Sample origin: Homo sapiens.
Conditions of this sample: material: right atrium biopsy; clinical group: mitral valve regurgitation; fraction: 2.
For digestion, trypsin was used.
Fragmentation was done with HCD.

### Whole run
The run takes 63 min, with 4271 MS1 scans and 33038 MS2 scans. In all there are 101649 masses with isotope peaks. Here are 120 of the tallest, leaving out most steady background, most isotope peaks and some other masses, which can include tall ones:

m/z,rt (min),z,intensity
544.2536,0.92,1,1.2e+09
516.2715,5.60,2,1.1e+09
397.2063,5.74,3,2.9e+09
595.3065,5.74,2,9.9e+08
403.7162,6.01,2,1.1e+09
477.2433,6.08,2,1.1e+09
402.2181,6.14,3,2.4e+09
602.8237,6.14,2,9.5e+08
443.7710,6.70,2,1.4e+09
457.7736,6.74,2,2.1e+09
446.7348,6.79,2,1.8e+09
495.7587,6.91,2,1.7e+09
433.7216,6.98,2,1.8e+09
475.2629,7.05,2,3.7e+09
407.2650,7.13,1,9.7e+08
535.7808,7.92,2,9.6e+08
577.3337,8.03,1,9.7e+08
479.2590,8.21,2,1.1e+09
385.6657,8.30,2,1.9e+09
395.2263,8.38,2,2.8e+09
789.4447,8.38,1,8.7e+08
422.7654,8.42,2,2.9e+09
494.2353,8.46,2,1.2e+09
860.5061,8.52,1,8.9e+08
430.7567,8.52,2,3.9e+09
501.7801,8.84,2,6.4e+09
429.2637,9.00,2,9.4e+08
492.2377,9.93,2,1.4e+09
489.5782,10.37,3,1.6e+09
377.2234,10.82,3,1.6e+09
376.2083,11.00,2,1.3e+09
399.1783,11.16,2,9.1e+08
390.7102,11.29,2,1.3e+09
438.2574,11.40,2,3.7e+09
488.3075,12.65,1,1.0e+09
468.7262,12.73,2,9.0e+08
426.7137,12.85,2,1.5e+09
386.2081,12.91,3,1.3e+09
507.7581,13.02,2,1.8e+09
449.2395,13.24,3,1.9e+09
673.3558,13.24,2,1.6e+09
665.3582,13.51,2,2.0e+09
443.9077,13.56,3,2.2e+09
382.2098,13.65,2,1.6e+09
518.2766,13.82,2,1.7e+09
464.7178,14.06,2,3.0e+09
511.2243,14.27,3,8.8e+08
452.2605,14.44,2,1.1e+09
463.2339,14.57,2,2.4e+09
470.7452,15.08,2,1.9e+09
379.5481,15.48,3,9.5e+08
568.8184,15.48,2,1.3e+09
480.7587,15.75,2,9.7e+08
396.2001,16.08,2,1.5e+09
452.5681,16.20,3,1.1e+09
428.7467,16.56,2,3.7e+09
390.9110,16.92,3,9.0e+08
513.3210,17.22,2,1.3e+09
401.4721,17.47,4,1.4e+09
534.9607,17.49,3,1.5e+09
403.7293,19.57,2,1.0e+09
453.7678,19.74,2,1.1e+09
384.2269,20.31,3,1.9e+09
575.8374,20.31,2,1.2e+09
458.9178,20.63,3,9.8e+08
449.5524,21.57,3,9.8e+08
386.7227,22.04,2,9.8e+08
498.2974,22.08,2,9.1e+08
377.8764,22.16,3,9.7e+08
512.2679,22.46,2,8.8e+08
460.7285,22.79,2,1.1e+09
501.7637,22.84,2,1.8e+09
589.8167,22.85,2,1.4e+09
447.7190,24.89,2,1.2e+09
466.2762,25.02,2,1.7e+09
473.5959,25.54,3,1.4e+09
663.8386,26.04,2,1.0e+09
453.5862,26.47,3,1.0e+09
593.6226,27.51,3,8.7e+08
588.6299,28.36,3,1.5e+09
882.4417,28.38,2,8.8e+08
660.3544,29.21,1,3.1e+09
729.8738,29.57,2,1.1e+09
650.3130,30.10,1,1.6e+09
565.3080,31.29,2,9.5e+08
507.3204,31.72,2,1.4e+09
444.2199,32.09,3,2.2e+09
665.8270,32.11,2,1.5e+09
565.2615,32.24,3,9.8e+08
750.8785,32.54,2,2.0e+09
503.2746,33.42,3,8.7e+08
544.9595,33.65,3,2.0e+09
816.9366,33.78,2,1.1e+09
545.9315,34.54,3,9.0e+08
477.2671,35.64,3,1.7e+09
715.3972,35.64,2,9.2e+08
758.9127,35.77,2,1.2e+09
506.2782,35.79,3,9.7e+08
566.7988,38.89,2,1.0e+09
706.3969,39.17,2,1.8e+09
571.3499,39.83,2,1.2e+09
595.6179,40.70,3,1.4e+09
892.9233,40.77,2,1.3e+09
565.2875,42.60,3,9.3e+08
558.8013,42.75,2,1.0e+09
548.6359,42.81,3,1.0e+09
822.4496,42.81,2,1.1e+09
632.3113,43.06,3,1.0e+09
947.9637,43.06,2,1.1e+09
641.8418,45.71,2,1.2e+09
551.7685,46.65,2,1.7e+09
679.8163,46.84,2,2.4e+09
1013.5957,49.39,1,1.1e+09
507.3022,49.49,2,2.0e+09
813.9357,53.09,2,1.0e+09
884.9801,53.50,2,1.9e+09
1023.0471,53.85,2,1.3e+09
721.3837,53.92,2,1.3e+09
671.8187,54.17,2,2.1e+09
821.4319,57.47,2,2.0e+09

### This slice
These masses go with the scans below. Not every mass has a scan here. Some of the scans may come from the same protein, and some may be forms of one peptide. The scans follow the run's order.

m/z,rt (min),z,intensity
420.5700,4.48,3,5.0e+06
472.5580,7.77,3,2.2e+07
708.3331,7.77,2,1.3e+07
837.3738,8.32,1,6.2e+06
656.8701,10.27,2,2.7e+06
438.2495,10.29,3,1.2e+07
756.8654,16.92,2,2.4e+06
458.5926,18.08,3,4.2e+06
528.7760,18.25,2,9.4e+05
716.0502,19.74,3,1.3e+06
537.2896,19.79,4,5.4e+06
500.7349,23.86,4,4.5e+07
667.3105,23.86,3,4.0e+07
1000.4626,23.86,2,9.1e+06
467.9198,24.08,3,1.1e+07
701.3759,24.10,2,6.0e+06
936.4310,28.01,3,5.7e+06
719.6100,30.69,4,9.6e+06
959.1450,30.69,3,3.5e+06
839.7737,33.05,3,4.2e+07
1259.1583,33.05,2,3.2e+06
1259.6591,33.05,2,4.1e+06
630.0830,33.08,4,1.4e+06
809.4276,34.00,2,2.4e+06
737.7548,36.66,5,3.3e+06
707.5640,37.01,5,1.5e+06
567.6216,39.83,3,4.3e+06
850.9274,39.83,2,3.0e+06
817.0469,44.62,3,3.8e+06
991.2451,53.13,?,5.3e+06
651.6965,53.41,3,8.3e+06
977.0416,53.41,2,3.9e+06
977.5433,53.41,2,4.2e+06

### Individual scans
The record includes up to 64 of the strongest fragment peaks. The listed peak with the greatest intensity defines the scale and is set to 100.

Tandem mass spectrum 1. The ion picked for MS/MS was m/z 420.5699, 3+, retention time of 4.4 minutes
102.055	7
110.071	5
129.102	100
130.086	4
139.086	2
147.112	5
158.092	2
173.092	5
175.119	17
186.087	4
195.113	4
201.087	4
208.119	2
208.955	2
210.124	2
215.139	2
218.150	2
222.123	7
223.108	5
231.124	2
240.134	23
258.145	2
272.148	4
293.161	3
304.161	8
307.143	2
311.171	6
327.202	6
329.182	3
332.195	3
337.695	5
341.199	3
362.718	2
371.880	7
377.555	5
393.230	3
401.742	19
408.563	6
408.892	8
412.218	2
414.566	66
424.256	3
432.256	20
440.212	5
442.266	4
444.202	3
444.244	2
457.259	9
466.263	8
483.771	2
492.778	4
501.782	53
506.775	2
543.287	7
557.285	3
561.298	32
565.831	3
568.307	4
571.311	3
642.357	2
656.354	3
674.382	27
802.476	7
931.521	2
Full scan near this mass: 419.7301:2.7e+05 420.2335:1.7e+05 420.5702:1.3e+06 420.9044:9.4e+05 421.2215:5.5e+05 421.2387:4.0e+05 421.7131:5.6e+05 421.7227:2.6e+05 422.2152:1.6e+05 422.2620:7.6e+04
What it could be:
  ESQLKLEKER - 0.40
  ESQKLLEKER - 0.35
  anything else - 0.25
Peak identities for the leading candidate: a1 102.06, y1-NH3 158.09, y1 175.12, y3-NH3²⁺ 208.12, int. EK-H2O 240.13, int. EK 258.15, y4-H2O²⁺ 272.15, y2 304.16, y5-NH3²⁺ 329.18, y5²⁺ 337.70, b6-H2O²⁺ 341.20, y9³⁺ 377.56, y6-NH3²⁺ 393.23, y6²⁺ 401.74, precursor-H2O³⁺ 414.57, y3 432.26, b4-H2O 440.21, y4-H2O 543.29, y4 561.30, y9²⁺ 565.83, b5-H2O 568.31, y5 674.38, y6 802.48

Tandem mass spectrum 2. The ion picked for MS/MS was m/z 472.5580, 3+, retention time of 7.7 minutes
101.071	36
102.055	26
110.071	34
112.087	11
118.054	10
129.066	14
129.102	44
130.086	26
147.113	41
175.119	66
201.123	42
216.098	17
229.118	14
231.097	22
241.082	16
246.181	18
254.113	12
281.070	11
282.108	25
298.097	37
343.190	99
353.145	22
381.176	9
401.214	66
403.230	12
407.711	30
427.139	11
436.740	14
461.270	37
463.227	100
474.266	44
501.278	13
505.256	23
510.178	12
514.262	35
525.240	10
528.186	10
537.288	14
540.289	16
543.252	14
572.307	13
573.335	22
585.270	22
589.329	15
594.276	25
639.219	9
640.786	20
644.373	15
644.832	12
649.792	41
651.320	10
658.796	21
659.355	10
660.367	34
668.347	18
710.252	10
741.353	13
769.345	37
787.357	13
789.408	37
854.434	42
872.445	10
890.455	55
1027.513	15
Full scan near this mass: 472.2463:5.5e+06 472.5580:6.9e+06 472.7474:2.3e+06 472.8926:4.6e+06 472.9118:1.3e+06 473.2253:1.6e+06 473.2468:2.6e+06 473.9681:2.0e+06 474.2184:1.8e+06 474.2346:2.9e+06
What it could be:
  VEC[+57.0215]HTEAQSQVK - 0.99
Protein: Xin actin-binding repeat-containing protein 1 (XIRP1, Q702N8)
Peak identities: imm(Q) 101.07, imm(E) 102.06, imm(H) 110.07, y1-H2O 129.10, y1-NH3 130.09, y1 147.11, a2 201.12, b2 229.12, y2 246.18, int. EC[+57.0215]H 427.14, y4 461.27, y9-H2O²⁺ 505.26, y9²⁺ 514.26, int. EC[+57.0215]HT 528.19, y5-NH3 572.31, y10-H2O²⁺ 585.27, y5 589.33, y10²⁺ 594.28, y11-H2O²⁺ 649.79, y11²⁺ 658.80, y6 660.37, y7 789.41, y8-H2O 872.45, y8 890.46, y9 1027.51

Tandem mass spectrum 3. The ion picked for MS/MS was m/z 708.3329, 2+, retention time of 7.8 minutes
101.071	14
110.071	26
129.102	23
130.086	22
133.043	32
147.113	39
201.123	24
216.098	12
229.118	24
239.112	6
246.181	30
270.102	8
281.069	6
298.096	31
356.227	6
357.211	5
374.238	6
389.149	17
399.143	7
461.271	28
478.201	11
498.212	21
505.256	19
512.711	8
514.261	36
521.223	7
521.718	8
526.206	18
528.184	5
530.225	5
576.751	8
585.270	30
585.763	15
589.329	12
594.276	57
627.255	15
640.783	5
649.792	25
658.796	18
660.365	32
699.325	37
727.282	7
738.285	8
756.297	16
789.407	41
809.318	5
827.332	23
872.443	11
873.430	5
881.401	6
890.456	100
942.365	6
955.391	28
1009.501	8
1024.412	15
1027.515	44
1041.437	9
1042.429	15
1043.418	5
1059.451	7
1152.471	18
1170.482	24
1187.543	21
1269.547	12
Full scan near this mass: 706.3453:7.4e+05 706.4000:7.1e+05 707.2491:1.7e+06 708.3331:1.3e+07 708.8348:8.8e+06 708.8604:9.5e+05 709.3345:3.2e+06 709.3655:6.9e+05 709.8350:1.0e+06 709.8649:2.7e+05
Same neutral mass as scan 2, at another charge and at about the same time. The peaks in common include scan 2's y5, y6, y7, y8, y9, y9²⁺, y10²⁺ and y11²⁺.
What it could be:
  VEC[+57.0215]HTEAQSQVK - 0.99
Protein: Xin actin-binding repeat-containing protein 1 (XIRP1, Q702N8)
Peak identities: imm(Q) 101.07, imm(H) 110.07, y1-H2O 129.10, y1-NH3 130.09, imm(C(cam)) 133.04, y1 147.11, a2 201.12, int. QS 216.10, b2 229.12, int. HT 239.11, y2 246.18, int. C[+57.0215]H-CO 270.10, int. C[+57.0215]H 298.10, y3-H2O 356.23, y3-NH3 357.21, y3 374.24, b3 389.15, int. C[+57.0215]HT 399.14, y4 461.27, b8²⁺ 478.20, a4 498.21, y9-H2O²⁺ 505.26, b9-H2O²⁺ 512.71, y9²⁺ 514.26, b9²⁺ 521.72, b4 526.21, int. EC[+57.0215]HT 528.18, y10-H2O²⁺ 585.27, y10-NH3²⁺ 585.76, y5 589.33, y10²⁺ 594.28, b5 627.26, y11-H2O²⁺ 649.79, y11²⁺ 658.80, y6 660.37, precursor-H2O²⁺ 699.33, b6-H2O 738.29, b6 756.30, y7 789.41, b7-H2O 809.32, b7 827.33, y8-H2O 872.44, y8-NH3 873.43, y8 890.46, b8 955.39, y9-H2O 1009.50, b9-H2O 1024.41, y9 1027.52, b9 1042.43, b10-H2O 1152.47, b10 1170.48, y10 1187.54, b11 1269.55

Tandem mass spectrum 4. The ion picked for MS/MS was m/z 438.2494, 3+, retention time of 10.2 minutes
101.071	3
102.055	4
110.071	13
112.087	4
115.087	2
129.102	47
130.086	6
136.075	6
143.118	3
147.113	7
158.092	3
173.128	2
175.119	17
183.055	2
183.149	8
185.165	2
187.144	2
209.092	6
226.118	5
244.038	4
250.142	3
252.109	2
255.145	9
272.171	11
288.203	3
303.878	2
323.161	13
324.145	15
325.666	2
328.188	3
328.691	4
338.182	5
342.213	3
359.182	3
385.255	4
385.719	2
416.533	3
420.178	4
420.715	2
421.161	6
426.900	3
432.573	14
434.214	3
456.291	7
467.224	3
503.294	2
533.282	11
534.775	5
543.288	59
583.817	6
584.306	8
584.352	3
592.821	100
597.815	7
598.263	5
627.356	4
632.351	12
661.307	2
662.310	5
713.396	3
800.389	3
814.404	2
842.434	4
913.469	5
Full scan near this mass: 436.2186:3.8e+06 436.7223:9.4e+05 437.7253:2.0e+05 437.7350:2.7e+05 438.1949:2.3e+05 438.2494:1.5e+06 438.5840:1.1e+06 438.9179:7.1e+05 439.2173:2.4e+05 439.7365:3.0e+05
What it could be:
  KVSREEQALPR - 0.99
Protein: Xin actin-binding repeat-containing protein 1 (XIRP1, Q702N8)
Peak identities: imm(Q) 101.07, imm(E) 102.06, imm(R-NH3) 112.09, y1-NH3 158.09, y1 175.12, y2-NH3 255.15, y2 272.17, y3 385.26, b7-NH3²⁺ 420.72, precursor-NH3³⁺ 432.57, y4 456.29, y9-NH3²⁺ 534.78, y9²⁺ 543.29, y10-H2O²⁺ 583.82, y10-NH3²⁺ 584.31, y5 584.35, y10²⁺ 592.82, y6 713.40, y7 842.43

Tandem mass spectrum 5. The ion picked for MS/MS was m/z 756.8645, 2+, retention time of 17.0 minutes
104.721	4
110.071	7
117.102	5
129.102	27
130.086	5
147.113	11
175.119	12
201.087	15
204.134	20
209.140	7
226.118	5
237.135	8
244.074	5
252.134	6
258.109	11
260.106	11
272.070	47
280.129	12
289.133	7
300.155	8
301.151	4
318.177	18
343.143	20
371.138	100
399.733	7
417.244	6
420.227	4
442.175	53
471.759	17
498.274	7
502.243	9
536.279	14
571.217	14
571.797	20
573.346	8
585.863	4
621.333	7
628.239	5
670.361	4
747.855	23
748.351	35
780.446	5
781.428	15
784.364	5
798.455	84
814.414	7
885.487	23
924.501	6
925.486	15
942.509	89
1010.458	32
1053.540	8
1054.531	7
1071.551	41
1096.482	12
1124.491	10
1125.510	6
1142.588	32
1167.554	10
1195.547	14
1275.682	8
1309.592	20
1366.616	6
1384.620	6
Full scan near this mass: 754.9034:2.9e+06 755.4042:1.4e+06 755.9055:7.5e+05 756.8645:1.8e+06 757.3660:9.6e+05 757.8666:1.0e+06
What it could be:
  [-17.0265]-QC[+57.0215]VAEGSPQRVNGK - 0.99
Protein: Nidogen-1 (NID1, P14543)
Peak identities: y1-H2O 129.10, y1-NH3 130.09, y1 147.11, int. AE 201.09, y2 204.13, int. PQ 226.12, a2 244.07, int. AEG 258.11, b2 272.07, int. VAE 300.16, y3-NH3 301.15, y3 318.18, a3 343.14, b3 371.14, y7²⁺ 399.73, y4 417.24, b4 442.18, y9²⁺ 471.76, int. QRVN 498.27, y10²⁺ 536.28, b5 571.22, y11²⁺ 571.80, y5 573.35, y12²⁺ 621.33, b6 628.24, precursor-H2O²⁺ 747.86, precursor-NH3²⁺ 748.35, y7-NH3 781.43, y7 798.46, y8 885.49, y9-H2O 924.50, y9-NH3 925.49, y9 942.51, y10-H2O 1053.54, y10-NH3 1054.53, y10 1071.55, b10 1096.48, y11 1142.59, a11 1167.55, b11 1195.55, b12 1309.59, b13 1366.62
Probably co-isolated: VC[+57.0215]KNPESNYC[+57.0215]LK, charge 2, m/z 756.35; its peaks: b2 260.11, y3 420.23, b4 502.24, y6 784.36, y8 1010.46

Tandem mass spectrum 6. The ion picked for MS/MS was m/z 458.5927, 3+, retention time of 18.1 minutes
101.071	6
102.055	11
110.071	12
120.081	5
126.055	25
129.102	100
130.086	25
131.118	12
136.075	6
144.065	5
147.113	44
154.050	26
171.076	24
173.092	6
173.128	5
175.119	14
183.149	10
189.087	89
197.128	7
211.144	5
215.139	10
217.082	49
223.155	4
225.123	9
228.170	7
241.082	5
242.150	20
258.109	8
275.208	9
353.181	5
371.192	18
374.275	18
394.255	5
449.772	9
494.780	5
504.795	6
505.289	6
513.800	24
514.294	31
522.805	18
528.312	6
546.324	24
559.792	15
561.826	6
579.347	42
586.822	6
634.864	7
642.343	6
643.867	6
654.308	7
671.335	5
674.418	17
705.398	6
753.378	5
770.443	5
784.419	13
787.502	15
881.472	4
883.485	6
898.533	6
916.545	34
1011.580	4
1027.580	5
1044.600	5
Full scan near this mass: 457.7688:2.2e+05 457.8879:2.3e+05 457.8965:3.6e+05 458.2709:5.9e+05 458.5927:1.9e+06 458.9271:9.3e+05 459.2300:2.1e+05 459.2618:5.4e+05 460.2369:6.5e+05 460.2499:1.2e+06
What it could be:
  SEIQELKGDVKK - 0.99
Protein: Xin actin-binding repeat-containing protein 1 (XIRP1, Q702N8)
Peak identities: imm(Q) 101.07, imm(E) 102.06, y1-H2O 129.10, y1-NH3 130.09, y1 147.11, a2 189.09, b2 217.08, int. VK 228.17, int. IQ 242.15, int. QE 258.11, y2 275.21, int. EIQ-H2O 353.18, int. EIQ 371.19, y3 374.28, y7²⁺ 394.26, y8-H2O²⁺ 449.77, y9-H2O²⁺ 513.80, y9-NH3²⁺ 514.29, y9²⁺ 522.81, y5-H2O 528.31, y5 546.32, y10²⁺ 579.35, y11-H2O²⁺ 634.86, y11²⁺ 643.87, y6 674.42, y7 787.50, y8-H2O 898.53, y8 916.55, y9-NH3 1027.58, y9 1044.60

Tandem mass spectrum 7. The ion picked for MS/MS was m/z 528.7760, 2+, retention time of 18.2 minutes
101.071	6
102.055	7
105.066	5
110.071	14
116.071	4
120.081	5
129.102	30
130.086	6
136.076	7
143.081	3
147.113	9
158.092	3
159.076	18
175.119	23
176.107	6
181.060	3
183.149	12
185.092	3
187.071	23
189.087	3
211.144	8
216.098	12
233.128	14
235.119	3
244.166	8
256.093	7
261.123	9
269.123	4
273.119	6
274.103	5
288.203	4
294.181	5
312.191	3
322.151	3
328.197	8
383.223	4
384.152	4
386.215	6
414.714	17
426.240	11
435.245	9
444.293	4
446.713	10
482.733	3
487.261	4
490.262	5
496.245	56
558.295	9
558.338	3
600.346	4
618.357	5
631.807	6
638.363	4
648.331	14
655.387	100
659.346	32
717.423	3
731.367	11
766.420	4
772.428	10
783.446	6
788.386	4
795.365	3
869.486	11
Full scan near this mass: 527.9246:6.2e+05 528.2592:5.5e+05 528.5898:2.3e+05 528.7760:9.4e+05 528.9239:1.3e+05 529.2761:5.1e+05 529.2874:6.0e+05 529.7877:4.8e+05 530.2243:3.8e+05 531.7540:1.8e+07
What it could be:
  DASQPNGVLR - 0.98
Protein: Proline-rich basic protein 1 (PROB1, E7EW31)
Peak identities: imm(Q) 101.07, y1-NH3 158.09, a2 159.08, y1 175.12, b2 187.07, b3-H2O 256.09, int. PNG 269.12, b3 274.10, y2 288.20, y6²⁺ 328.20, b4-H2O 384.15, y4 444.29, y5 558.34, y6-NH3 638.36, y6 655.39, y7-NH3 766.42, y7 783.45

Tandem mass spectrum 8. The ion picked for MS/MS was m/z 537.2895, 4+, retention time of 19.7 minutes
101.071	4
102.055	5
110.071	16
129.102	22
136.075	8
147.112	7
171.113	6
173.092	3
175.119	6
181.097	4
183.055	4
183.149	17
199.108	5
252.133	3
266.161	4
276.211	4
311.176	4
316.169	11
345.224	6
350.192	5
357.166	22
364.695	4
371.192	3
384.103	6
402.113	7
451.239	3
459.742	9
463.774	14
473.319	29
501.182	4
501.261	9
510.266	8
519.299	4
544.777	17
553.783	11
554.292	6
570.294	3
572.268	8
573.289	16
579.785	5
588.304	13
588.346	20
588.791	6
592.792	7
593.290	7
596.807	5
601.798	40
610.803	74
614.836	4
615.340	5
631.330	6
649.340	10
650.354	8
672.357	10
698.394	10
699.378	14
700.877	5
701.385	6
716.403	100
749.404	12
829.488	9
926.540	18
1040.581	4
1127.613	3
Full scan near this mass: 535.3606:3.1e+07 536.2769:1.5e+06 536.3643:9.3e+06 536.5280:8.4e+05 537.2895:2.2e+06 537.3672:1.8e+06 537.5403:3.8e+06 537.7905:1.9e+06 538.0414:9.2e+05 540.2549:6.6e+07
What it could be:
  HKQGPTPTATSNPIQDGLRK - 0.99
Protein: Xin actin-binding repeat-containing protein 1 (XIRP1, Q702N8)
Peak identities: imm(Q) 101.07, imm(H) 110.07, y1-H2O 129.10, y1 147.11, int. GL 171.11, int. TA 173.09, int. PT-H2O 181.10, int. PT 199.11, b2 266.16, b6-H2O²⁺ 316.17, y6-NH3²⁺ 350.19, b7-H2O²⁺ 364.70, int. TPTA 371.19, b4 451.24, b9²⁺ 459.74, y8²⁺ 463.77, y4 473.32, b10-H2O²⁺ 501.26, b10²⁺ 510.27, b11-H2O²⁺ 544.78, b11²⁺ 553.78, int. PTATSN 572.27, y5 588.35, b12-H2O²⁺ 601.80, b12²⁺ 610.80, y11²⁺ 614.84, y11²⁺ isotope 615.34, b6-H2O 631.33, b6 649.34, y12²⁺ 650.35, y6-H2O 698.39, y6-NH3 699.38, y13²⁺ 700.88, y6 716.40, y14²⁺ 749.40, y7 829.49, y8 926.54, y9 1040.58, y10 1127.61

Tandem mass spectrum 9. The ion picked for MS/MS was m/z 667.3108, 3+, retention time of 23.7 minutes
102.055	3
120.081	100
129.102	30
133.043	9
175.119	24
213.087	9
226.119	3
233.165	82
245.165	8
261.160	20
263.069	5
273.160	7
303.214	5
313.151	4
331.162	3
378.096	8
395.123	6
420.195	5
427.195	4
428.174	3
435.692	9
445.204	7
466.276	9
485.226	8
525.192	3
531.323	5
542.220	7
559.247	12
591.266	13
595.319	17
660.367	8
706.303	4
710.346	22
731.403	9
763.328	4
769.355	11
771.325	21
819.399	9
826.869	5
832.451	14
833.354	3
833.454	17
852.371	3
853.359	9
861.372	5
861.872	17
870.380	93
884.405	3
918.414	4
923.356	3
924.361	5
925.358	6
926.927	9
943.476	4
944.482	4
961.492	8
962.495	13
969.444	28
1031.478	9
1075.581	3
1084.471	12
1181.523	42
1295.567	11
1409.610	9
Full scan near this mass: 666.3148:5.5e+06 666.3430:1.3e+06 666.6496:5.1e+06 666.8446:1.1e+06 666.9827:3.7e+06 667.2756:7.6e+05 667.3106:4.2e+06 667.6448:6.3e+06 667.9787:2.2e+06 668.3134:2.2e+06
What it could be:
  FLSDKNNPDVC[+57.0215]DEYKR - 0.99
Protein: Ankyrin repeat domain-containing protein 1 (ANKRD1, Q15327)
Peak identities: imm(E) 102.06, imm(F) 120.08, imm(C(cam)) 133.04, y1 175.12, int. PD 213.09, a2 233.17, b2 261.16, y2 303.21, int. SDK-H2O 313.15, int. SDK 331.16, y6²⁺ 435.69, b4-H2O 445.20, y3 466.28, y7²⁺ 485.23, y9²⁺ 591.27, y4 595.32, y5 710.35, y12²⁺ 769.36, b7 819.40, y13²⁺ 826.87, y6-H2O 852.37, y14-H2O²⁺ 861.37, y14-NH3²⁺ 861.87, y6 870.38, y15-NH3²⁺ 918.41, y15²⁺ 926.93, y7 969.44, b9 1031.48, y8 1084.47, y9 1181.52, y10 1295.57, y11 1409.61

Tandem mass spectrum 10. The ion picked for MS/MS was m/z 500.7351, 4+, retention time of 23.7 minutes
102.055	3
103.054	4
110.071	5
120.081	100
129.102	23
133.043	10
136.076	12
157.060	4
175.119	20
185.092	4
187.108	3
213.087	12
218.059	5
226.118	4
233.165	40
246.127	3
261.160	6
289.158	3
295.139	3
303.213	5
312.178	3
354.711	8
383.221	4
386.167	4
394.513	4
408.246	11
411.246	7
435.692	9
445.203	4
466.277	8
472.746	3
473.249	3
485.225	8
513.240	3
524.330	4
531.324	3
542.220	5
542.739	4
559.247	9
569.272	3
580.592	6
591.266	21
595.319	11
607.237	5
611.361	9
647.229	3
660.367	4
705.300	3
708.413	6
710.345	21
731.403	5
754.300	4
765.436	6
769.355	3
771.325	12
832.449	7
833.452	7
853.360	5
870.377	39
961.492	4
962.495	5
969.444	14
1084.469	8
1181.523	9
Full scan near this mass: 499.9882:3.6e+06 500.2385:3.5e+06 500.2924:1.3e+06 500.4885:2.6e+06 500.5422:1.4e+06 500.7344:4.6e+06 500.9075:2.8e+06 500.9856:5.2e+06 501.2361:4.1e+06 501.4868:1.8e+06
The same neutral mass as scan 9, at another charge and at about the same time. The peaks in common include that scan's y6, y6²⁺, y7, y7²⁺, y8, y9, y9²⁺ and y12²⁺.
What it could be:
  FLSDKNNPDVC[+57.0215]DEYKR - 0.99
Protein: Ankyrin repeat domain-containing protein 1 (ANKRD1, Q15327)
Peak identities: imm(E) 102.06, imm(F) 120.08, imm(C(cam)) 133.04, imm(Y) 136.08, y1 175.12, int. PD-CO 185.09, int. PD 213.09, a2 233.17, b2 261.16, y4-H2O²⁺ 289.16, y2 303.21, y9³⁺ 394.51, y6²⁺ 435.69, b4-H2O 445.20, y3 466.28, y7²⁺ 485.23, y12³⁺ 513.24, y8²⁺ 542.74, y14³⁺ 580.59, y9²⁺ 591.27, y4 595.32, y5 710.35, y12²⁺ 769.36, y6 870.38, y7 969.44, y8 1084.47, y9 1181.52

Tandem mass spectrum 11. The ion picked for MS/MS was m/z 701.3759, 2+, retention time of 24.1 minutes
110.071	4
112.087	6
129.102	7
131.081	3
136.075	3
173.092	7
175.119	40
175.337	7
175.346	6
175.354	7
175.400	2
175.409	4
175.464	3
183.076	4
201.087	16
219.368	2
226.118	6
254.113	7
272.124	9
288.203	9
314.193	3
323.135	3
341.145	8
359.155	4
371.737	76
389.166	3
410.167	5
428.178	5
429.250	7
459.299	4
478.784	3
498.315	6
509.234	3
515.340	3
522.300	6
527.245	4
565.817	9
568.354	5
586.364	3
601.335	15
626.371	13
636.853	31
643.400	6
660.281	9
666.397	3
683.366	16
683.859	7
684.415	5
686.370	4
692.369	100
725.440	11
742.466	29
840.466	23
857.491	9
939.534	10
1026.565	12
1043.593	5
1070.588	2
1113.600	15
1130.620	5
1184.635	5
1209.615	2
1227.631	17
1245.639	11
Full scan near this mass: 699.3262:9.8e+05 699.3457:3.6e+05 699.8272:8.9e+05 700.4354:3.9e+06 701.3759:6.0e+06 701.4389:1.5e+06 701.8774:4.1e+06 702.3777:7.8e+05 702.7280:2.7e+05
What it could be:
  EAASSVDVQALRR - 0.99
Protein: Xin actin-binding repeat-containing protein 1 (XIRP1, Q702N8)
Peak identities: imm(R-NH3) 112.09, a2 173.09, y1 175.12, b2-H2O 183.08, b2 201.09, b3-H2O 254.11, b3 272.12, y2-NH3 314.19, b4-H2O 341.15, b4 359.16, y6²⁺ 371.74, int. SSVD 389.17, b5-H2O 428.18, y7²⁺ 429.25, y8²⁺ 478.78, y4-NH3 498.32, y4 515.34, y9²⁺ 522.30, b6-H2O 527.25, y10²⁺ 565.82, y11²⁺ 601.34, y5-NH3 626.37, y12²⁺ 636.85, y5 643.40, b7 660.28, precursor-H2O²⁺ 692.37, y6-NH3 725.44, y6 742.47, y7-NH3 840.47, y7 857.49, y8-NH3 939.53, y9-NH3 1026.57, y9 1043.59, y10-NH3 1113.60, y10 1130.62, y11-NH3 1184.64, b12-H2O 1209.62, b12 1227.63

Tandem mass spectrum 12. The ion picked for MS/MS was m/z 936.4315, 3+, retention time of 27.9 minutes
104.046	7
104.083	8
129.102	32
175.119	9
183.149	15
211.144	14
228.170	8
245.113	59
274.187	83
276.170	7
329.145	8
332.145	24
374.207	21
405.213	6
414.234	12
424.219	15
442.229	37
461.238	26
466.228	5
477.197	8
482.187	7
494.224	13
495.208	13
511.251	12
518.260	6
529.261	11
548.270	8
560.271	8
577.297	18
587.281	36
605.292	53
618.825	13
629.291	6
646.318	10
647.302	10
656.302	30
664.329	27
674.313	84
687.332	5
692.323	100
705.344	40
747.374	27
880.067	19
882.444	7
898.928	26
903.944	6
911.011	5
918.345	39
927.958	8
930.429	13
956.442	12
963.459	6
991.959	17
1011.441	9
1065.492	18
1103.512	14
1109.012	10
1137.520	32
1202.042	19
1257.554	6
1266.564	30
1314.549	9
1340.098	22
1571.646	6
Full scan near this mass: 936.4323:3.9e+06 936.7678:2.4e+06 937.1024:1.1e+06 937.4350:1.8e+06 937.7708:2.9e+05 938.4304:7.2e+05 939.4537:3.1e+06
What it could be:
  KFEEGSFAN[+0.9840]STDQEPTRPQPGGGDVR - 0.99
Protein: Xin actin-binding repeat-containing protein 1 (XIRP1, Q702N8)
Peak identities: y1 175.12, y2 274.19, b2 276.17, int. GGDV 329.15, b3 405.21, y12²⁺ 618.83, y14²⁺ 747.37, y9 882.44, y17²⁺ 898.93, precursor-H2O³⁺ 930.43, y18²⁺ 956.44, y19²⁺ 991.96, b9 1011.44, y20²⁺ 1065.49, y21²⁺ 1109.01, y22²⁺ 1137.52, y23²⁺ 1202.04, y24-H2O²⁺ 1257.55, y24²⁺ 1266.56, b12 1314.55, y25²⁺ 1340.10, b14 1571.65

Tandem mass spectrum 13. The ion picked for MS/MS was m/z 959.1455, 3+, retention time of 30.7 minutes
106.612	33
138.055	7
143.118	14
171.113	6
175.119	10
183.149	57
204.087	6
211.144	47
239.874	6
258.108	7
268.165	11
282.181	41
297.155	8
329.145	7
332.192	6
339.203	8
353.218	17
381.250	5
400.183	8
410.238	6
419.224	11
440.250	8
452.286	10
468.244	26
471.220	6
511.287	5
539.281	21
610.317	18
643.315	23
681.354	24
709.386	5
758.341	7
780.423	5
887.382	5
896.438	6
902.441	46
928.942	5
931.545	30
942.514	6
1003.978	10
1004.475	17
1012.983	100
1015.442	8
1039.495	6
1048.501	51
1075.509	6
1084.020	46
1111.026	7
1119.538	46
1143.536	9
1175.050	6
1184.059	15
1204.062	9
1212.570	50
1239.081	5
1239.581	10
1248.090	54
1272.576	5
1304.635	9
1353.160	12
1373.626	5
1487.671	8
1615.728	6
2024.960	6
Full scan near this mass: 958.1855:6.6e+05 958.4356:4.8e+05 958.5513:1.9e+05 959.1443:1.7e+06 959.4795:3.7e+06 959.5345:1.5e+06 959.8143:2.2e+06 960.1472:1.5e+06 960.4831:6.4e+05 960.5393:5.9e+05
What it could be:
  AVPLAGEAAAPAQLQNTEKQEDSHSGQK - 0.99
Protein: Xin actin-binding repeat-containing protein 1 (XIRP1, Q702N8)
Peak identities: a2 143.12, b2 171.11, int. PL-CO 183.15, int. PL 211.14, int. QE 258.11, b3 268.17, int. PLA 282.18, int. PAQ 297.16, int. AGEA 329.15, y3 332.19, int. PLAG 339.20, b4 381.25, int. PAQL 410.24, y4 419.22, b5 452.29, int. PLAGE 468.24, int. PLAGEA 539.28, y6 643.32, b8 709.39, y7 758.34, b9 780.42, y8 887.38, y26³⁺ 902.44, y16²⁺ 928.94, y18-H2O²⁺ 1003.98, y18-NH3²⁺ 1004.48, y18²⁺ 1012.98, y9 1015.44, y19-H2O²⁺ 1039.50, y19²⁺ 1048.50, y20-NH3²⁺ 1075.51, y20²⁺ 1084.02, y21-NH3²⁺ 1111.03, y21²⁺ 1119.54, y10 1143.54, y22-H2O²⁺ 1175.05, y22²⁺ 1184.06, y23-NH3²⁺ 1204.06, y23²⁺ 1212.57, y24-H2O²⁺ 1239.08, y24-NH3²⁺ 1239.58, y24²⁺ 1248.09, y11 1272.58, y25²⁺ 1304.64, y26²⁺ 1353.16, y12 1373.63, y13 1487.67, y14 1615.73, y18 2024.96

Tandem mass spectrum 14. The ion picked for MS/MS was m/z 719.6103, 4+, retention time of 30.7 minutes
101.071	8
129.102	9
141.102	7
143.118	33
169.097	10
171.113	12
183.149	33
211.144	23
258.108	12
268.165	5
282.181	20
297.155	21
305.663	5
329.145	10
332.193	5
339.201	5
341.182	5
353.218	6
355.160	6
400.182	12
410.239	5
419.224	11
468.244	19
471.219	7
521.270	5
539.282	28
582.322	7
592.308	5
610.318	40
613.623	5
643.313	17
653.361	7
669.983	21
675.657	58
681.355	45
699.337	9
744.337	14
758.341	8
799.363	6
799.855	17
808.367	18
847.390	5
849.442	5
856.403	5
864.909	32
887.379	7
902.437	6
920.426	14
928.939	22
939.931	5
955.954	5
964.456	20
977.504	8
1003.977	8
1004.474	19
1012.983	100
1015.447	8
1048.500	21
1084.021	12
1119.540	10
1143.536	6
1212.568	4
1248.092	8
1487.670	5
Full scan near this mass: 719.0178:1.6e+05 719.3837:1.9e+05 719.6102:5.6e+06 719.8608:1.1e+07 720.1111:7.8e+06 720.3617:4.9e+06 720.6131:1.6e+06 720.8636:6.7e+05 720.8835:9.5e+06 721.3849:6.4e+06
Same neutral mass as scan 13, in a different charge state and at about the same time. The peaks in common include that scan's y16²⁺, y18²⁺, y19²⁺, y20²⁺, y21²⁺, y23²⁺, y24²⁺ and y26³⁺.
What it could be:
  AVPLAGEAAAPAQLQNTEKQEDSHSGQK - 0.99
Protein: Xin actin-binding repeat-containing protein 1 (XIRP1, Q702N8)
Peak identities: imm(Q) 101.07, y1-H2O 129.10, int. AP-CO 141.10, a2 143.12, int. AP 169.10, b2 171.11, int. PL-CO 183.15, int. PL 211.14, int. QE 258.11, b3 268.17, int. PLA 282.18, int. PAQ 297.16, int. AGEA 329.15, y3 332.19, int. PLAG 339.20, int. PAQL 410.24, y4 419.22, int. PLAGE 468.24, int. PLAGEA 539.28, y6 643.31, y18³⁺ 675.66, y19³⁺ 699.34, y13²⁺ 744.34, y7 758.34, y14-H2O²⁺ 799.36, y14-NH3²⁺ 799.86, y14²⁺ 808.37, y15-NH3²⁺ 856.40, y15²⁺ 864.91, y8 887.38, y26³⁺ 902.44, y16-NH3²⁺ 920.43, y16²⁺ 928.94, y17²⁺ 964.46, y18-H2O²⁺ 1003.98, y18-NH3²⁺ 1004.47, y18²⁺ 1012.98, y9 1015.45, y19²⁺ 1048.50, y20²⁺ 1084.02, y21²⁺ 1119.54, y10 1143.54, y23²⁺ 1212.57, y24²⁺ 1248.09, y13 1487.67

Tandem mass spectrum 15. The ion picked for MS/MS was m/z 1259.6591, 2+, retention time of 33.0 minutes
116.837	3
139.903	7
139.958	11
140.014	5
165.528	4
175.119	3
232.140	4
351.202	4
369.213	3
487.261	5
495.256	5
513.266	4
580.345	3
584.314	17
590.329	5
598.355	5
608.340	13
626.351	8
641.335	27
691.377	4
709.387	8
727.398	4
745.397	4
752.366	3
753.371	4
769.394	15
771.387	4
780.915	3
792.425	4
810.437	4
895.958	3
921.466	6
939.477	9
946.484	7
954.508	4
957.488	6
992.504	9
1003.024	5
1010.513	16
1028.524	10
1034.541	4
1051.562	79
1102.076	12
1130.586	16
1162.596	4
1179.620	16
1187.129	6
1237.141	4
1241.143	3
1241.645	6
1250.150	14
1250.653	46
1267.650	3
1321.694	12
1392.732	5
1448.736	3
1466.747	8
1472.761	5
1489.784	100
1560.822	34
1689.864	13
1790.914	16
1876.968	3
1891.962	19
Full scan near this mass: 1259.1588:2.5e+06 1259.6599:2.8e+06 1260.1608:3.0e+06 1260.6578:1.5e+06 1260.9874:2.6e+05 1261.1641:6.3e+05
What it could be:
  GSLGPTLTTEAPAAAQPGKQGPPGTGR picked at isotope +1 - 0.99
Protein: Myosin light chain kinase 3 (MYLK3, Q32MK0)
Peak identities: y1 175.12, y2 232.14, int. LGPT 369.21, y5 487.26, b6-H2O 495.26, b6 513.27, y6 584.31, a7 598.36, b7-H2O 608.34, b7 626.35, y7 641.34, b8-H2O 709.39, b8 727.40, y16²⁺ 745.40, y8-NH3 752.37, y8-NH3 isotope 753.37, y8 769.39, y17²⁺ 780.92, b9-H2O 810.44, y19²⁺ 895.96, b10-H2O 939.48, y20²⁺ 946.48, y10 954.51, b10 957.49, y21²⁺ 1003.02, b11-H2O 1010.51, b11 1028.52, y11-NH3 1034.54, y11 1051.56, y23²⁺ 1102.08, y24²⁺ 1130.59, y12-NH3 1162.60, y12 1179.62, y25²⁺ 1187.13, precursor-H2O²⁺ 1250.15, y13 1250.65, b14 1267.65, y14 1321.69, y15 1392.73, b16-H2O 1448.74, b16 1466.75, y16-NH3 1472.76, y16 1489.78, y17 1560.82, y18 1689.86, y19 1790.91, b20 1876.97, y20 1891.96

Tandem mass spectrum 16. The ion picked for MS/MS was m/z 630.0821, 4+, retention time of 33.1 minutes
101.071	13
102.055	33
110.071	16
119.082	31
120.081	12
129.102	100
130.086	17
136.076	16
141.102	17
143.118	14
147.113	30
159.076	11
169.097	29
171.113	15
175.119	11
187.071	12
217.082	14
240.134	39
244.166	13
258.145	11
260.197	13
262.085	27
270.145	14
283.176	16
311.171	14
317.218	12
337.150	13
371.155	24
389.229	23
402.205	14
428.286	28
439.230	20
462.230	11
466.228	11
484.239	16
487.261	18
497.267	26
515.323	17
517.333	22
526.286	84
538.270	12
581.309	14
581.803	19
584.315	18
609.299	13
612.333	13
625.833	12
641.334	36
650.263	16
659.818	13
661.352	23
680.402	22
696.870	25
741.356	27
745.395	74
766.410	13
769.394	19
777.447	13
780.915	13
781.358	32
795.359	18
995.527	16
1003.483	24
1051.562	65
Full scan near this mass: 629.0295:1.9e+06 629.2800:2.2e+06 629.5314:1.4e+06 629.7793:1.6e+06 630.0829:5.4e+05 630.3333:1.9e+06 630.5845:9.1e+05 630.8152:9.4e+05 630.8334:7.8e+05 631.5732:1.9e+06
What it could be:
  GSLGPTLTTEAPAAAQPGKQGPPGTGR - 0.90
Protein: Myosin light chain kinase 3 (MYLK3, Q32MK0)
Peak identities: imm(Q) 101.07, imm(E) 102.06, y1 175.12, b3-H2O 240.13, b3 258.15, int. PGK 283.18, int. APAA 311.17, int. PAAAQ 439.23, y5 487.26, y16³⁺ 497.27, y11²⁺ 526.29, y12-H2O²⁺ 581.31, y12-NH3²⁺ 581.80, y6 584.32, y13²⁺ 625.83, y7 641.33, y14²⁺ 661.35, y15²⁺ 696.87, y16²⁺ 745.40, y8 769.39, y17²⁺ 780.92, y11 1051.56

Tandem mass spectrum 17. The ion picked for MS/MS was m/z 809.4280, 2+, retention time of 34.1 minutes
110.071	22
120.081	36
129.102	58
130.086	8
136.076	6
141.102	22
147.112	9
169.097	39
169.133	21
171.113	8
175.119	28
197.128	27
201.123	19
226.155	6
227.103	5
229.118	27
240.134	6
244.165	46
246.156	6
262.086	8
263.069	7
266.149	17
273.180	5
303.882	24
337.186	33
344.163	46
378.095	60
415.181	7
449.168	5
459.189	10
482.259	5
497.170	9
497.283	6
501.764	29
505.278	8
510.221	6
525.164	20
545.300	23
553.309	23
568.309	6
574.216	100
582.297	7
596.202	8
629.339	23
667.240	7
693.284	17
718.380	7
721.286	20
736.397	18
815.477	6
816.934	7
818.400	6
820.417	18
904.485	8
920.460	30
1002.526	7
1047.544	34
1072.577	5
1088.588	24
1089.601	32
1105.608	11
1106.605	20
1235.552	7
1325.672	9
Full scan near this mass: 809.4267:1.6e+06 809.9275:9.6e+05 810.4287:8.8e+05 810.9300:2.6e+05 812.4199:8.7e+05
What it could be: no reliable match

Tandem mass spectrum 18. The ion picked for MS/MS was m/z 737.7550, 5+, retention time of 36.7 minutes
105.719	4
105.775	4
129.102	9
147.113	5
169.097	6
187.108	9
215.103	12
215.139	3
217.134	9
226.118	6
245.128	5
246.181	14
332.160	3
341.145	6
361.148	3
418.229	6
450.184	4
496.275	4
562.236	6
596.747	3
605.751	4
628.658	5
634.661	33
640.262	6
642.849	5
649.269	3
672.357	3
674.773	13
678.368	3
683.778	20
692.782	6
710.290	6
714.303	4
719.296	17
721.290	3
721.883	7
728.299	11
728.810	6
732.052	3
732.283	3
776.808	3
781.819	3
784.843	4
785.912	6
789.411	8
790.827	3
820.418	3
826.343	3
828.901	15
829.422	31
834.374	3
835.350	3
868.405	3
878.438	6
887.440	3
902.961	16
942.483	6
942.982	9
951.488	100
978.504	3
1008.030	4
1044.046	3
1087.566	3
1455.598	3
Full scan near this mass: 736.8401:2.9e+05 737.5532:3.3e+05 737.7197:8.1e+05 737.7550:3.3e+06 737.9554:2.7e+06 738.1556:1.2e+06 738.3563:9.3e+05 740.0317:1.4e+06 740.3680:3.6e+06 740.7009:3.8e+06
What it could be:
  VDPQDGEGHLSSDSSSALPFSQSAPQRDELKGDVK picked at isotope +1 - 0.90
Protein: Xin actin-binding repeat-containing protein 1 (XIRP1, Q702N8)
Peak identities: y1-H2O 129.10, y1 147.11, int. AP 169.10, a2 187.11, b2 215.10, int. PF-CO 217.13, int. PQ 226.12, int. PF 245.13, y2 246.18, int. PFS 332.16, int. DPQ 341.15, y4 418.23, y17³⁺ 634.66, y11²⁺ 642.85, y18³⁺ 672.36, y12²⁺ 678.37, y13²⁺ 721.88, y14²⁺ 785.91, b16-H2O²⁺ 790.83, y15-H2O²⁺ 820.42, b17-H2O²⁺ 826.34, y15²⁺ 829.42, b17²⁺ 835.35, y16²⁺ 902.96, y17-H2O²⁺ 942.48, y17-NH3²⁺ 942.98, y17²⁺ 951.49, y18²⁺ 1008.03

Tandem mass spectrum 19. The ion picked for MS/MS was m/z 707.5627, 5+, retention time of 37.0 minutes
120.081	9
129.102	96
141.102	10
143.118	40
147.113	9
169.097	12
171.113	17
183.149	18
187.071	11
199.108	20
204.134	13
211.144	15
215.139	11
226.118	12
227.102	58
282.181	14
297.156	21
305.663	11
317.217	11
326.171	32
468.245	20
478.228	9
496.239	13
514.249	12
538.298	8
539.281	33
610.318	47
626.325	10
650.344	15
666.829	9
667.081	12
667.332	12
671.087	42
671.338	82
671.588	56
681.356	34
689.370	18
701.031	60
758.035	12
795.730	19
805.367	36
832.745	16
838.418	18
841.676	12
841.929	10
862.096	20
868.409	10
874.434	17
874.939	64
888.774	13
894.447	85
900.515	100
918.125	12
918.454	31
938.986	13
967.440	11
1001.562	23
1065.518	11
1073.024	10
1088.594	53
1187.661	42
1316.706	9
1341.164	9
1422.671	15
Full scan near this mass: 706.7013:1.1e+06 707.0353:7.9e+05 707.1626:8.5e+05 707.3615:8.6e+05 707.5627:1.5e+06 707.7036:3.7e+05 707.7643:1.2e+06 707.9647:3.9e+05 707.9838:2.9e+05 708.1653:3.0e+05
What it could be:
  AVPLAGEAAAPAQLQNTEKQEDSHSGQKGMAVLGK picked at isotope +2 - 0.75
  AVPLAGEAAAPAQLQN[+0.9840]TEKQEDSHSGQKGMAVLGK picked at isotope +1 - 0.10
  anything else - 0.15
Protein: Xin actin-binding repeat-containing protein 1 (XIRP1, Q702N8)
Peak identities for the leading candidate: y1-H2O 129.10, a2 143.12, y1 147.11, b2 171.11, y2 204.13, y3 317.22, y11²⁺ 538.30, y13²⁺ 650.34, y21³⁺ 758.04, y22³⁺ 795.73, y23³⁺ 838.42, y24³⁺ 862.10, y25³⁺ 894.45, y26³⁺ 918.13, y26³⁺ isotope 918.45, y25²⁺ 1341.16

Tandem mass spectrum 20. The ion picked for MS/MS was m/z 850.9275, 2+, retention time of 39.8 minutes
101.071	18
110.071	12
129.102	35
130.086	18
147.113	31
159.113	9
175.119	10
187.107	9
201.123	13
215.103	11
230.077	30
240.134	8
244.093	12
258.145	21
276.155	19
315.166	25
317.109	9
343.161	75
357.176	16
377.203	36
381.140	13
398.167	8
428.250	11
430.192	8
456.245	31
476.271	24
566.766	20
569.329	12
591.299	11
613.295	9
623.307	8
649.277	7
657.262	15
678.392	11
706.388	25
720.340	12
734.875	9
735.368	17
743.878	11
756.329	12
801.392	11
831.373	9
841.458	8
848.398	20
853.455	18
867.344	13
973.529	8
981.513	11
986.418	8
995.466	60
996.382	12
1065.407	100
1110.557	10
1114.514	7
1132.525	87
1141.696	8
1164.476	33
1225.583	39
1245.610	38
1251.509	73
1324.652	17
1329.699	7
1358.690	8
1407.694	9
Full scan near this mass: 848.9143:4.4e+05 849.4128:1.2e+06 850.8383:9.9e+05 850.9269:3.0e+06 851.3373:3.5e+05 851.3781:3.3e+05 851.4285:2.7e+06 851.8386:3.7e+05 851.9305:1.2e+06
What it could be:
  VDQLLHFQEDVTEK - 0.99
Protein: Myosin light chain kinase 3 (MYLK3, Q32MK0)
Peak identities: imm(Q) 101.07, imm(H) 110.07, y1-H2O 129.10, y1-NH3 130.09, y1 147.11, a2 187.11, int. VT 201.12, b2 215.10, int. DQ 244.09, y2-H2O 258.15, y2 276.16, a3 315.17, b3 343.16, int. DQL 357.18, y3 377.20, a4 428.25, b4 456.25, y4 476.27, y9²⁺ 566.77, b5 569.33, y5 591.30, b10²⁺ 613.30, y10²⁺ 623.31, a6 678.39, b6 706.39, y6 720.34, y12-H2O²⁺ 734.88, y12-NH3²⁺ 735.37, y12²⁺ 743.88, y13²⁺ 801.39, y7-NH3 831.37, y7 848.40, b7 853.46, b8 981.51, y8 995.47, b9 1110.56, y9-H2O 1114.51, y9 1132.53, b10 1225.58, y10 1245.61, b11 1324.65, y11 1358.69, b12-H2O 1407.69

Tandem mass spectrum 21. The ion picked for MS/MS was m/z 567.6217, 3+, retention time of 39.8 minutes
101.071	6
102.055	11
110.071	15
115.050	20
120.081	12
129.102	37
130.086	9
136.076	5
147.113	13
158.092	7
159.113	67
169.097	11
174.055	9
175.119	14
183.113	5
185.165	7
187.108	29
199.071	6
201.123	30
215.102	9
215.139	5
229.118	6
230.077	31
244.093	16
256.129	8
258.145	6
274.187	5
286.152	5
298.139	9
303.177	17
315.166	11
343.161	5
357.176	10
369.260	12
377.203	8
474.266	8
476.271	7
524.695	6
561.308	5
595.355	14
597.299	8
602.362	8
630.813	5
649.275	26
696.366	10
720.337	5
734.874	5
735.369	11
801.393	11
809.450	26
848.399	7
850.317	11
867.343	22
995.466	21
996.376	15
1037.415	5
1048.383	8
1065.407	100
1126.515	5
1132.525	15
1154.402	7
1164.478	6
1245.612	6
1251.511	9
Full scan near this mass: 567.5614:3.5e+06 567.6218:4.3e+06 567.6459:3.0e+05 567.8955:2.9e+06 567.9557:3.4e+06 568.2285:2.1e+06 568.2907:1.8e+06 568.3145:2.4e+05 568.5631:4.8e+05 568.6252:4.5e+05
The same neutral mass as scan 20, in a different charge state and at about the same time. Shared peaks include scan 20's y3, y4, y6, y7, y8, y9, y10 and y13²⁺.
What it could be:
  VDQLLHFQEDVTEK - 0.99
Protein: Myosin light chain kinase 3 (MYLK3, Q32MK0)
Peak identities: imm(Q) 101.07, imm(E) 102.06, imm(H) 110.07, imm(F) 120.08, y1-H2O 129.10, y1-NH3 130.09, y1 147.11, a2 187.11, b2 215.10, y2-H2O 258.15, a3 315.17, b3 343.16, int. DQL 357.18, y3 377.20, y4 476.27, y6 720.34, y12-H2O²⁺ 734.87, y12-NH3²⁺ 735.37, y13²⁺ 801.39, y7 848.40, y8 995.47, y9 1132.53, y10 1245.61

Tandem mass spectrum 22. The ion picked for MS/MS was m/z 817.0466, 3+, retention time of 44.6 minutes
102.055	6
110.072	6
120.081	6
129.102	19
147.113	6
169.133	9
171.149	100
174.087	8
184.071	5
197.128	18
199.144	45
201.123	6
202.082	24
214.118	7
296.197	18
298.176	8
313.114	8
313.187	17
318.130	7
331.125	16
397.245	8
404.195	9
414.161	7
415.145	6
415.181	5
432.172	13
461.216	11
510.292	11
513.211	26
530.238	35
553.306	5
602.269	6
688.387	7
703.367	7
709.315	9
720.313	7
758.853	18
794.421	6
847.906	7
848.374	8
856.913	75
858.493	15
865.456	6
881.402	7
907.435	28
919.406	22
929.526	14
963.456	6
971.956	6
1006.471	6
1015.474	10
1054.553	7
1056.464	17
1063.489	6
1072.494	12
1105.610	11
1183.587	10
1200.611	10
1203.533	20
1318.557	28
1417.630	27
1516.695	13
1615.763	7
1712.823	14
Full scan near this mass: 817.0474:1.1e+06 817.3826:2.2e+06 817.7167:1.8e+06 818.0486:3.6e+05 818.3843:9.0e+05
What it could be: unknown

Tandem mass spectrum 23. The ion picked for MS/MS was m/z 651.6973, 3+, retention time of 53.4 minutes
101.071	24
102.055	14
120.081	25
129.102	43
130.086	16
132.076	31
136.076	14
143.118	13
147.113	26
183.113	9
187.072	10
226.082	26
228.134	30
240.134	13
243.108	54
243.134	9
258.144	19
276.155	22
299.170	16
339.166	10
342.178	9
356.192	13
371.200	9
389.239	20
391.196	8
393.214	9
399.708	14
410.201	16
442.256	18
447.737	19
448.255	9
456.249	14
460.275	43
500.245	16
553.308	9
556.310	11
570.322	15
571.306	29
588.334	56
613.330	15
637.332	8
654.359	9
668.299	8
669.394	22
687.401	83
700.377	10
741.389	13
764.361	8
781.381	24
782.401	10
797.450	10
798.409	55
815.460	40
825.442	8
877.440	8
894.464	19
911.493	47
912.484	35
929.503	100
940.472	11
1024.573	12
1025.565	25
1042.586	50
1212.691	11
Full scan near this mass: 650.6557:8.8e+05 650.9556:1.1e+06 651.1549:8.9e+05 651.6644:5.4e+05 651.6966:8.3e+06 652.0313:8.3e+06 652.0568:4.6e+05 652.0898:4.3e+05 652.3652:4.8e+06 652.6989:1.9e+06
What it could be:
  NQKELQGLLNQVQALEK - 0.99
Protein: Xin actin-binding repeat-containing protein 1 (XIRP1, Q702N8)
Peak identities: imm(Q) 101.07, imm(E) 102.06, y1-H2O 129.10, y1-NH3 130.09, y1 147.11, b2-NH3 226.08, int. LN 228.13, b2 243.11, int. EL 243.13, y2-H2O 258.14, y2 276.16, int. LQG 299.17, int. NQV 342.18, int. LNQ 356.19, b3 371.20, y3 389.24, b7-NH3²⁺ 391.20, b7²⁺ 399.71, b8-NH3²⁺ 447.74, b8²⁺ 456.25, y4 460.28, b4 500.25, y5-H2O 570.32, y5-NH3 571.31, y5 588.33, b5 613.33, y6-H2O 669.39, y6 687.40, b6 741.39, b7-NH3 781.38, y7-H2O 797.45, b7 798.41, y7 815.46, b8-NH3 894.46, b8 911.49, y8-NH3 912.48, y8 929.50, b9 1024.57, y9-NH3 1025.57, y9 1042.59, y11 1212.69

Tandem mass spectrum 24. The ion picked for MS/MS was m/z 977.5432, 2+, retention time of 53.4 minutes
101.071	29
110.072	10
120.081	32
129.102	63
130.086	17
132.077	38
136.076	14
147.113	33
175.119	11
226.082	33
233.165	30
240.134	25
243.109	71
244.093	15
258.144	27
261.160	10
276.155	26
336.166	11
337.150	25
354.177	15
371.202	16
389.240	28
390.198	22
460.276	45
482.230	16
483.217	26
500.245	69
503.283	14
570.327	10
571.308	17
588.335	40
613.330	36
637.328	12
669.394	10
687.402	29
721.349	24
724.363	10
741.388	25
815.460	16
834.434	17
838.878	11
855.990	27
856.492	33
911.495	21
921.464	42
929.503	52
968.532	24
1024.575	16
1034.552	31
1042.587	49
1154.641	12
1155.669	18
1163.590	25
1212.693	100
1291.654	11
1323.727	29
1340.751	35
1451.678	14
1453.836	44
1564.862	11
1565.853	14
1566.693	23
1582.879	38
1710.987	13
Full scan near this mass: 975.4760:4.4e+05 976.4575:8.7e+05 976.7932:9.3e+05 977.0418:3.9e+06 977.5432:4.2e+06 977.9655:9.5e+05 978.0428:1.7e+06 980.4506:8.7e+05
What it could be:
  NQKELQGLLNQVQALEK picked at isotope +1 - 0.99
Protein: Xin actin-binding repeat-containing protein 1 (XIRP1, Q702N8)
Peak identities: imm(Q) 101.07, y1-H2O 129.10, y1-NH3 130.09, y1 147.11, b2-NH3 226.08, b2 243.11, y2-H2O 258.14, y2 276.16, b3-NH3 354.18, b3 371.20, y3 389.24, y4 460.28, b4-H2O 482.23, b4-NH3 483.22, b4 500.25, y5-H2O 570.33, y5-NH3 571.31, y5 588.34, b5 613.33, y6-H2O 669.39, y6 687.40, b6-NH3 724.36, b6 741.39, y7 815.46, y15²⁺ 855.99, y15²⁺ isotope 856.49, b8 911.50, y8 929.50, precursor-NH3²⁺ 968.53, b9 1024.58, y9 1042.59, y10 1155.67, y11 1212.69, y12-NH3 1323.73, y12 1340.75, y13 1453.84, y14-NH3 1565.85, y14 1582.88, y15 1710.99

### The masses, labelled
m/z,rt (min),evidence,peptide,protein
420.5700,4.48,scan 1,ESQLKLEKER (only a guess),-
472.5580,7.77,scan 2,VEC[+57.0215]HTEAQSQVK,XIRP1
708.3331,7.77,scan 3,VEC[+57.0215]HTEAQSQVK,XIRP1
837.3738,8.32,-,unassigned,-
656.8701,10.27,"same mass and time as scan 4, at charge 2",KVSREEQALPR,XIRP1
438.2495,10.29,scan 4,KVSREEQALPR,XIRP1
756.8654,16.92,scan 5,[-17.0265]-QC[+57.0215]VAEGSPQRVNGK,NID1
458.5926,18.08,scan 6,SEIQELKGDVKK,XIRP1
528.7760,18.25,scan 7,DASQPNGVLR,PROB1
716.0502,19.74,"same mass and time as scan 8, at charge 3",HKQGPTPTATSNPIQDGLRK,XIRP1
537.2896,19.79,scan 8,HKQGPTPTATSNPIQDGLRK,XIRP1
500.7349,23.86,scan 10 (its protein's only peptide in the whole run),FLSDKNNPDVC[+57.0215]DEYKR,ANKRD1 (rests on one peptide)
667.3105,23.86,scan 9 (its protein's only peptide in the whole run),FLSDKNNPDVC[+57.0215]DEYKR,ANKRD1 (rests on one peptide)
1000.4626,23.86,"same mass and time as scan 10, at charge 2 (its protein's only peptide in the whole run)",FLSDKNNPDVC[+57.0215]DEYKR,ANKRD1 (rests on one peptide)
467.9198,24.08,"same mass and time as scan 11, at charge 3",EAASSVDVQALRR,XIRP1
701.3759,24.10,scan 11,EAASSVDVQALRR,XIRP1
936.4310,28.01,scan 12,KFEEGSFAN[+0.9840]STDQEPTRPQPGGGDVR,XIRP1
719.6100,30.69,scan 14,AVPLAGEAAAPAQLQNTEKQEDSHSGQK,XIRP1
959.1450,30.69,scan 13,AVPLAGEAAAPAQLQNTEKQEDSHSGQK,XIRP1
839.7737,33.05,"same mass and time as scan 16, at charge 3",GSLGPTLTTEAPAAAQPGKQGPPGTGR,MYLK3
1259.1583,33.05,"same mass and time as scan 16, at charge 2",GSLGPTLTTEAPAAAQPGKQGPPGTGR,MYLK3
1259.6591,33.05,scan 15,GSLGPTLTTEAPAAAQPGKQGPPGTGR picked at isotope +1,MYLK3
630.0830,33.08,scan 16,GSLGPTLTTEAPAAAQPGKQGPPGTGR,MYLK3
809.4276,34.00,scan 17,unassigned,-
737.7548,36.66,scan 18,VDPQDGEGHLSSDSSSALPFSQSAPQRDELKGDVK picked at isotope +1,XIRP1
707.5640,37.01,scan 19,AVPLAGEAAAPAQLQNTEKQEDSHSGQKGMAVLGK picked at isotope +2 (uncertain),XIRP1
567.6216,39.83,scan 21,VDQLLHFQEDVTEK,MYLK3
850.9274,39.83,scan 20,VDQLLHFQEDVTEK,MYLK3
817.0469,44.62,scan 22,unassigned,-
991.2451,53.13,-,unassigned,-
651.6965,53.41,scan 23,NQKELQGLLNQVQALEK,XIRP1
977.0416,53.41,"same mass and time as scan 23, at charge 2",NQKELQGLLNQVQALEK,XIRP1
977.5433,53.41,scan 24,NQKELQGLLNQVQALEK picked at isotope +1,XIRP1

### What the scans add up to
- Scans 2, 3, 4, 6, 8, 11, 12, 13, 14, 18, 19, 23 and 24: 10 peptides of Xin actin-binding repeat-containing protein 1 (XIRP1, Q702N8). These scans cover residues 129-154, 219-230, 405-439, 1001-1035, 1076-1095, 1119-1129, 1467-1496 and 1615-1626 of its 1843 residues.
- Scans 15, 16, 20 and 21: 2 peptides of Myosin light chain kinase 3 (MYLK3, Q32MK0). These scans cover residues 36-49 and 354-380 of its 819 residues.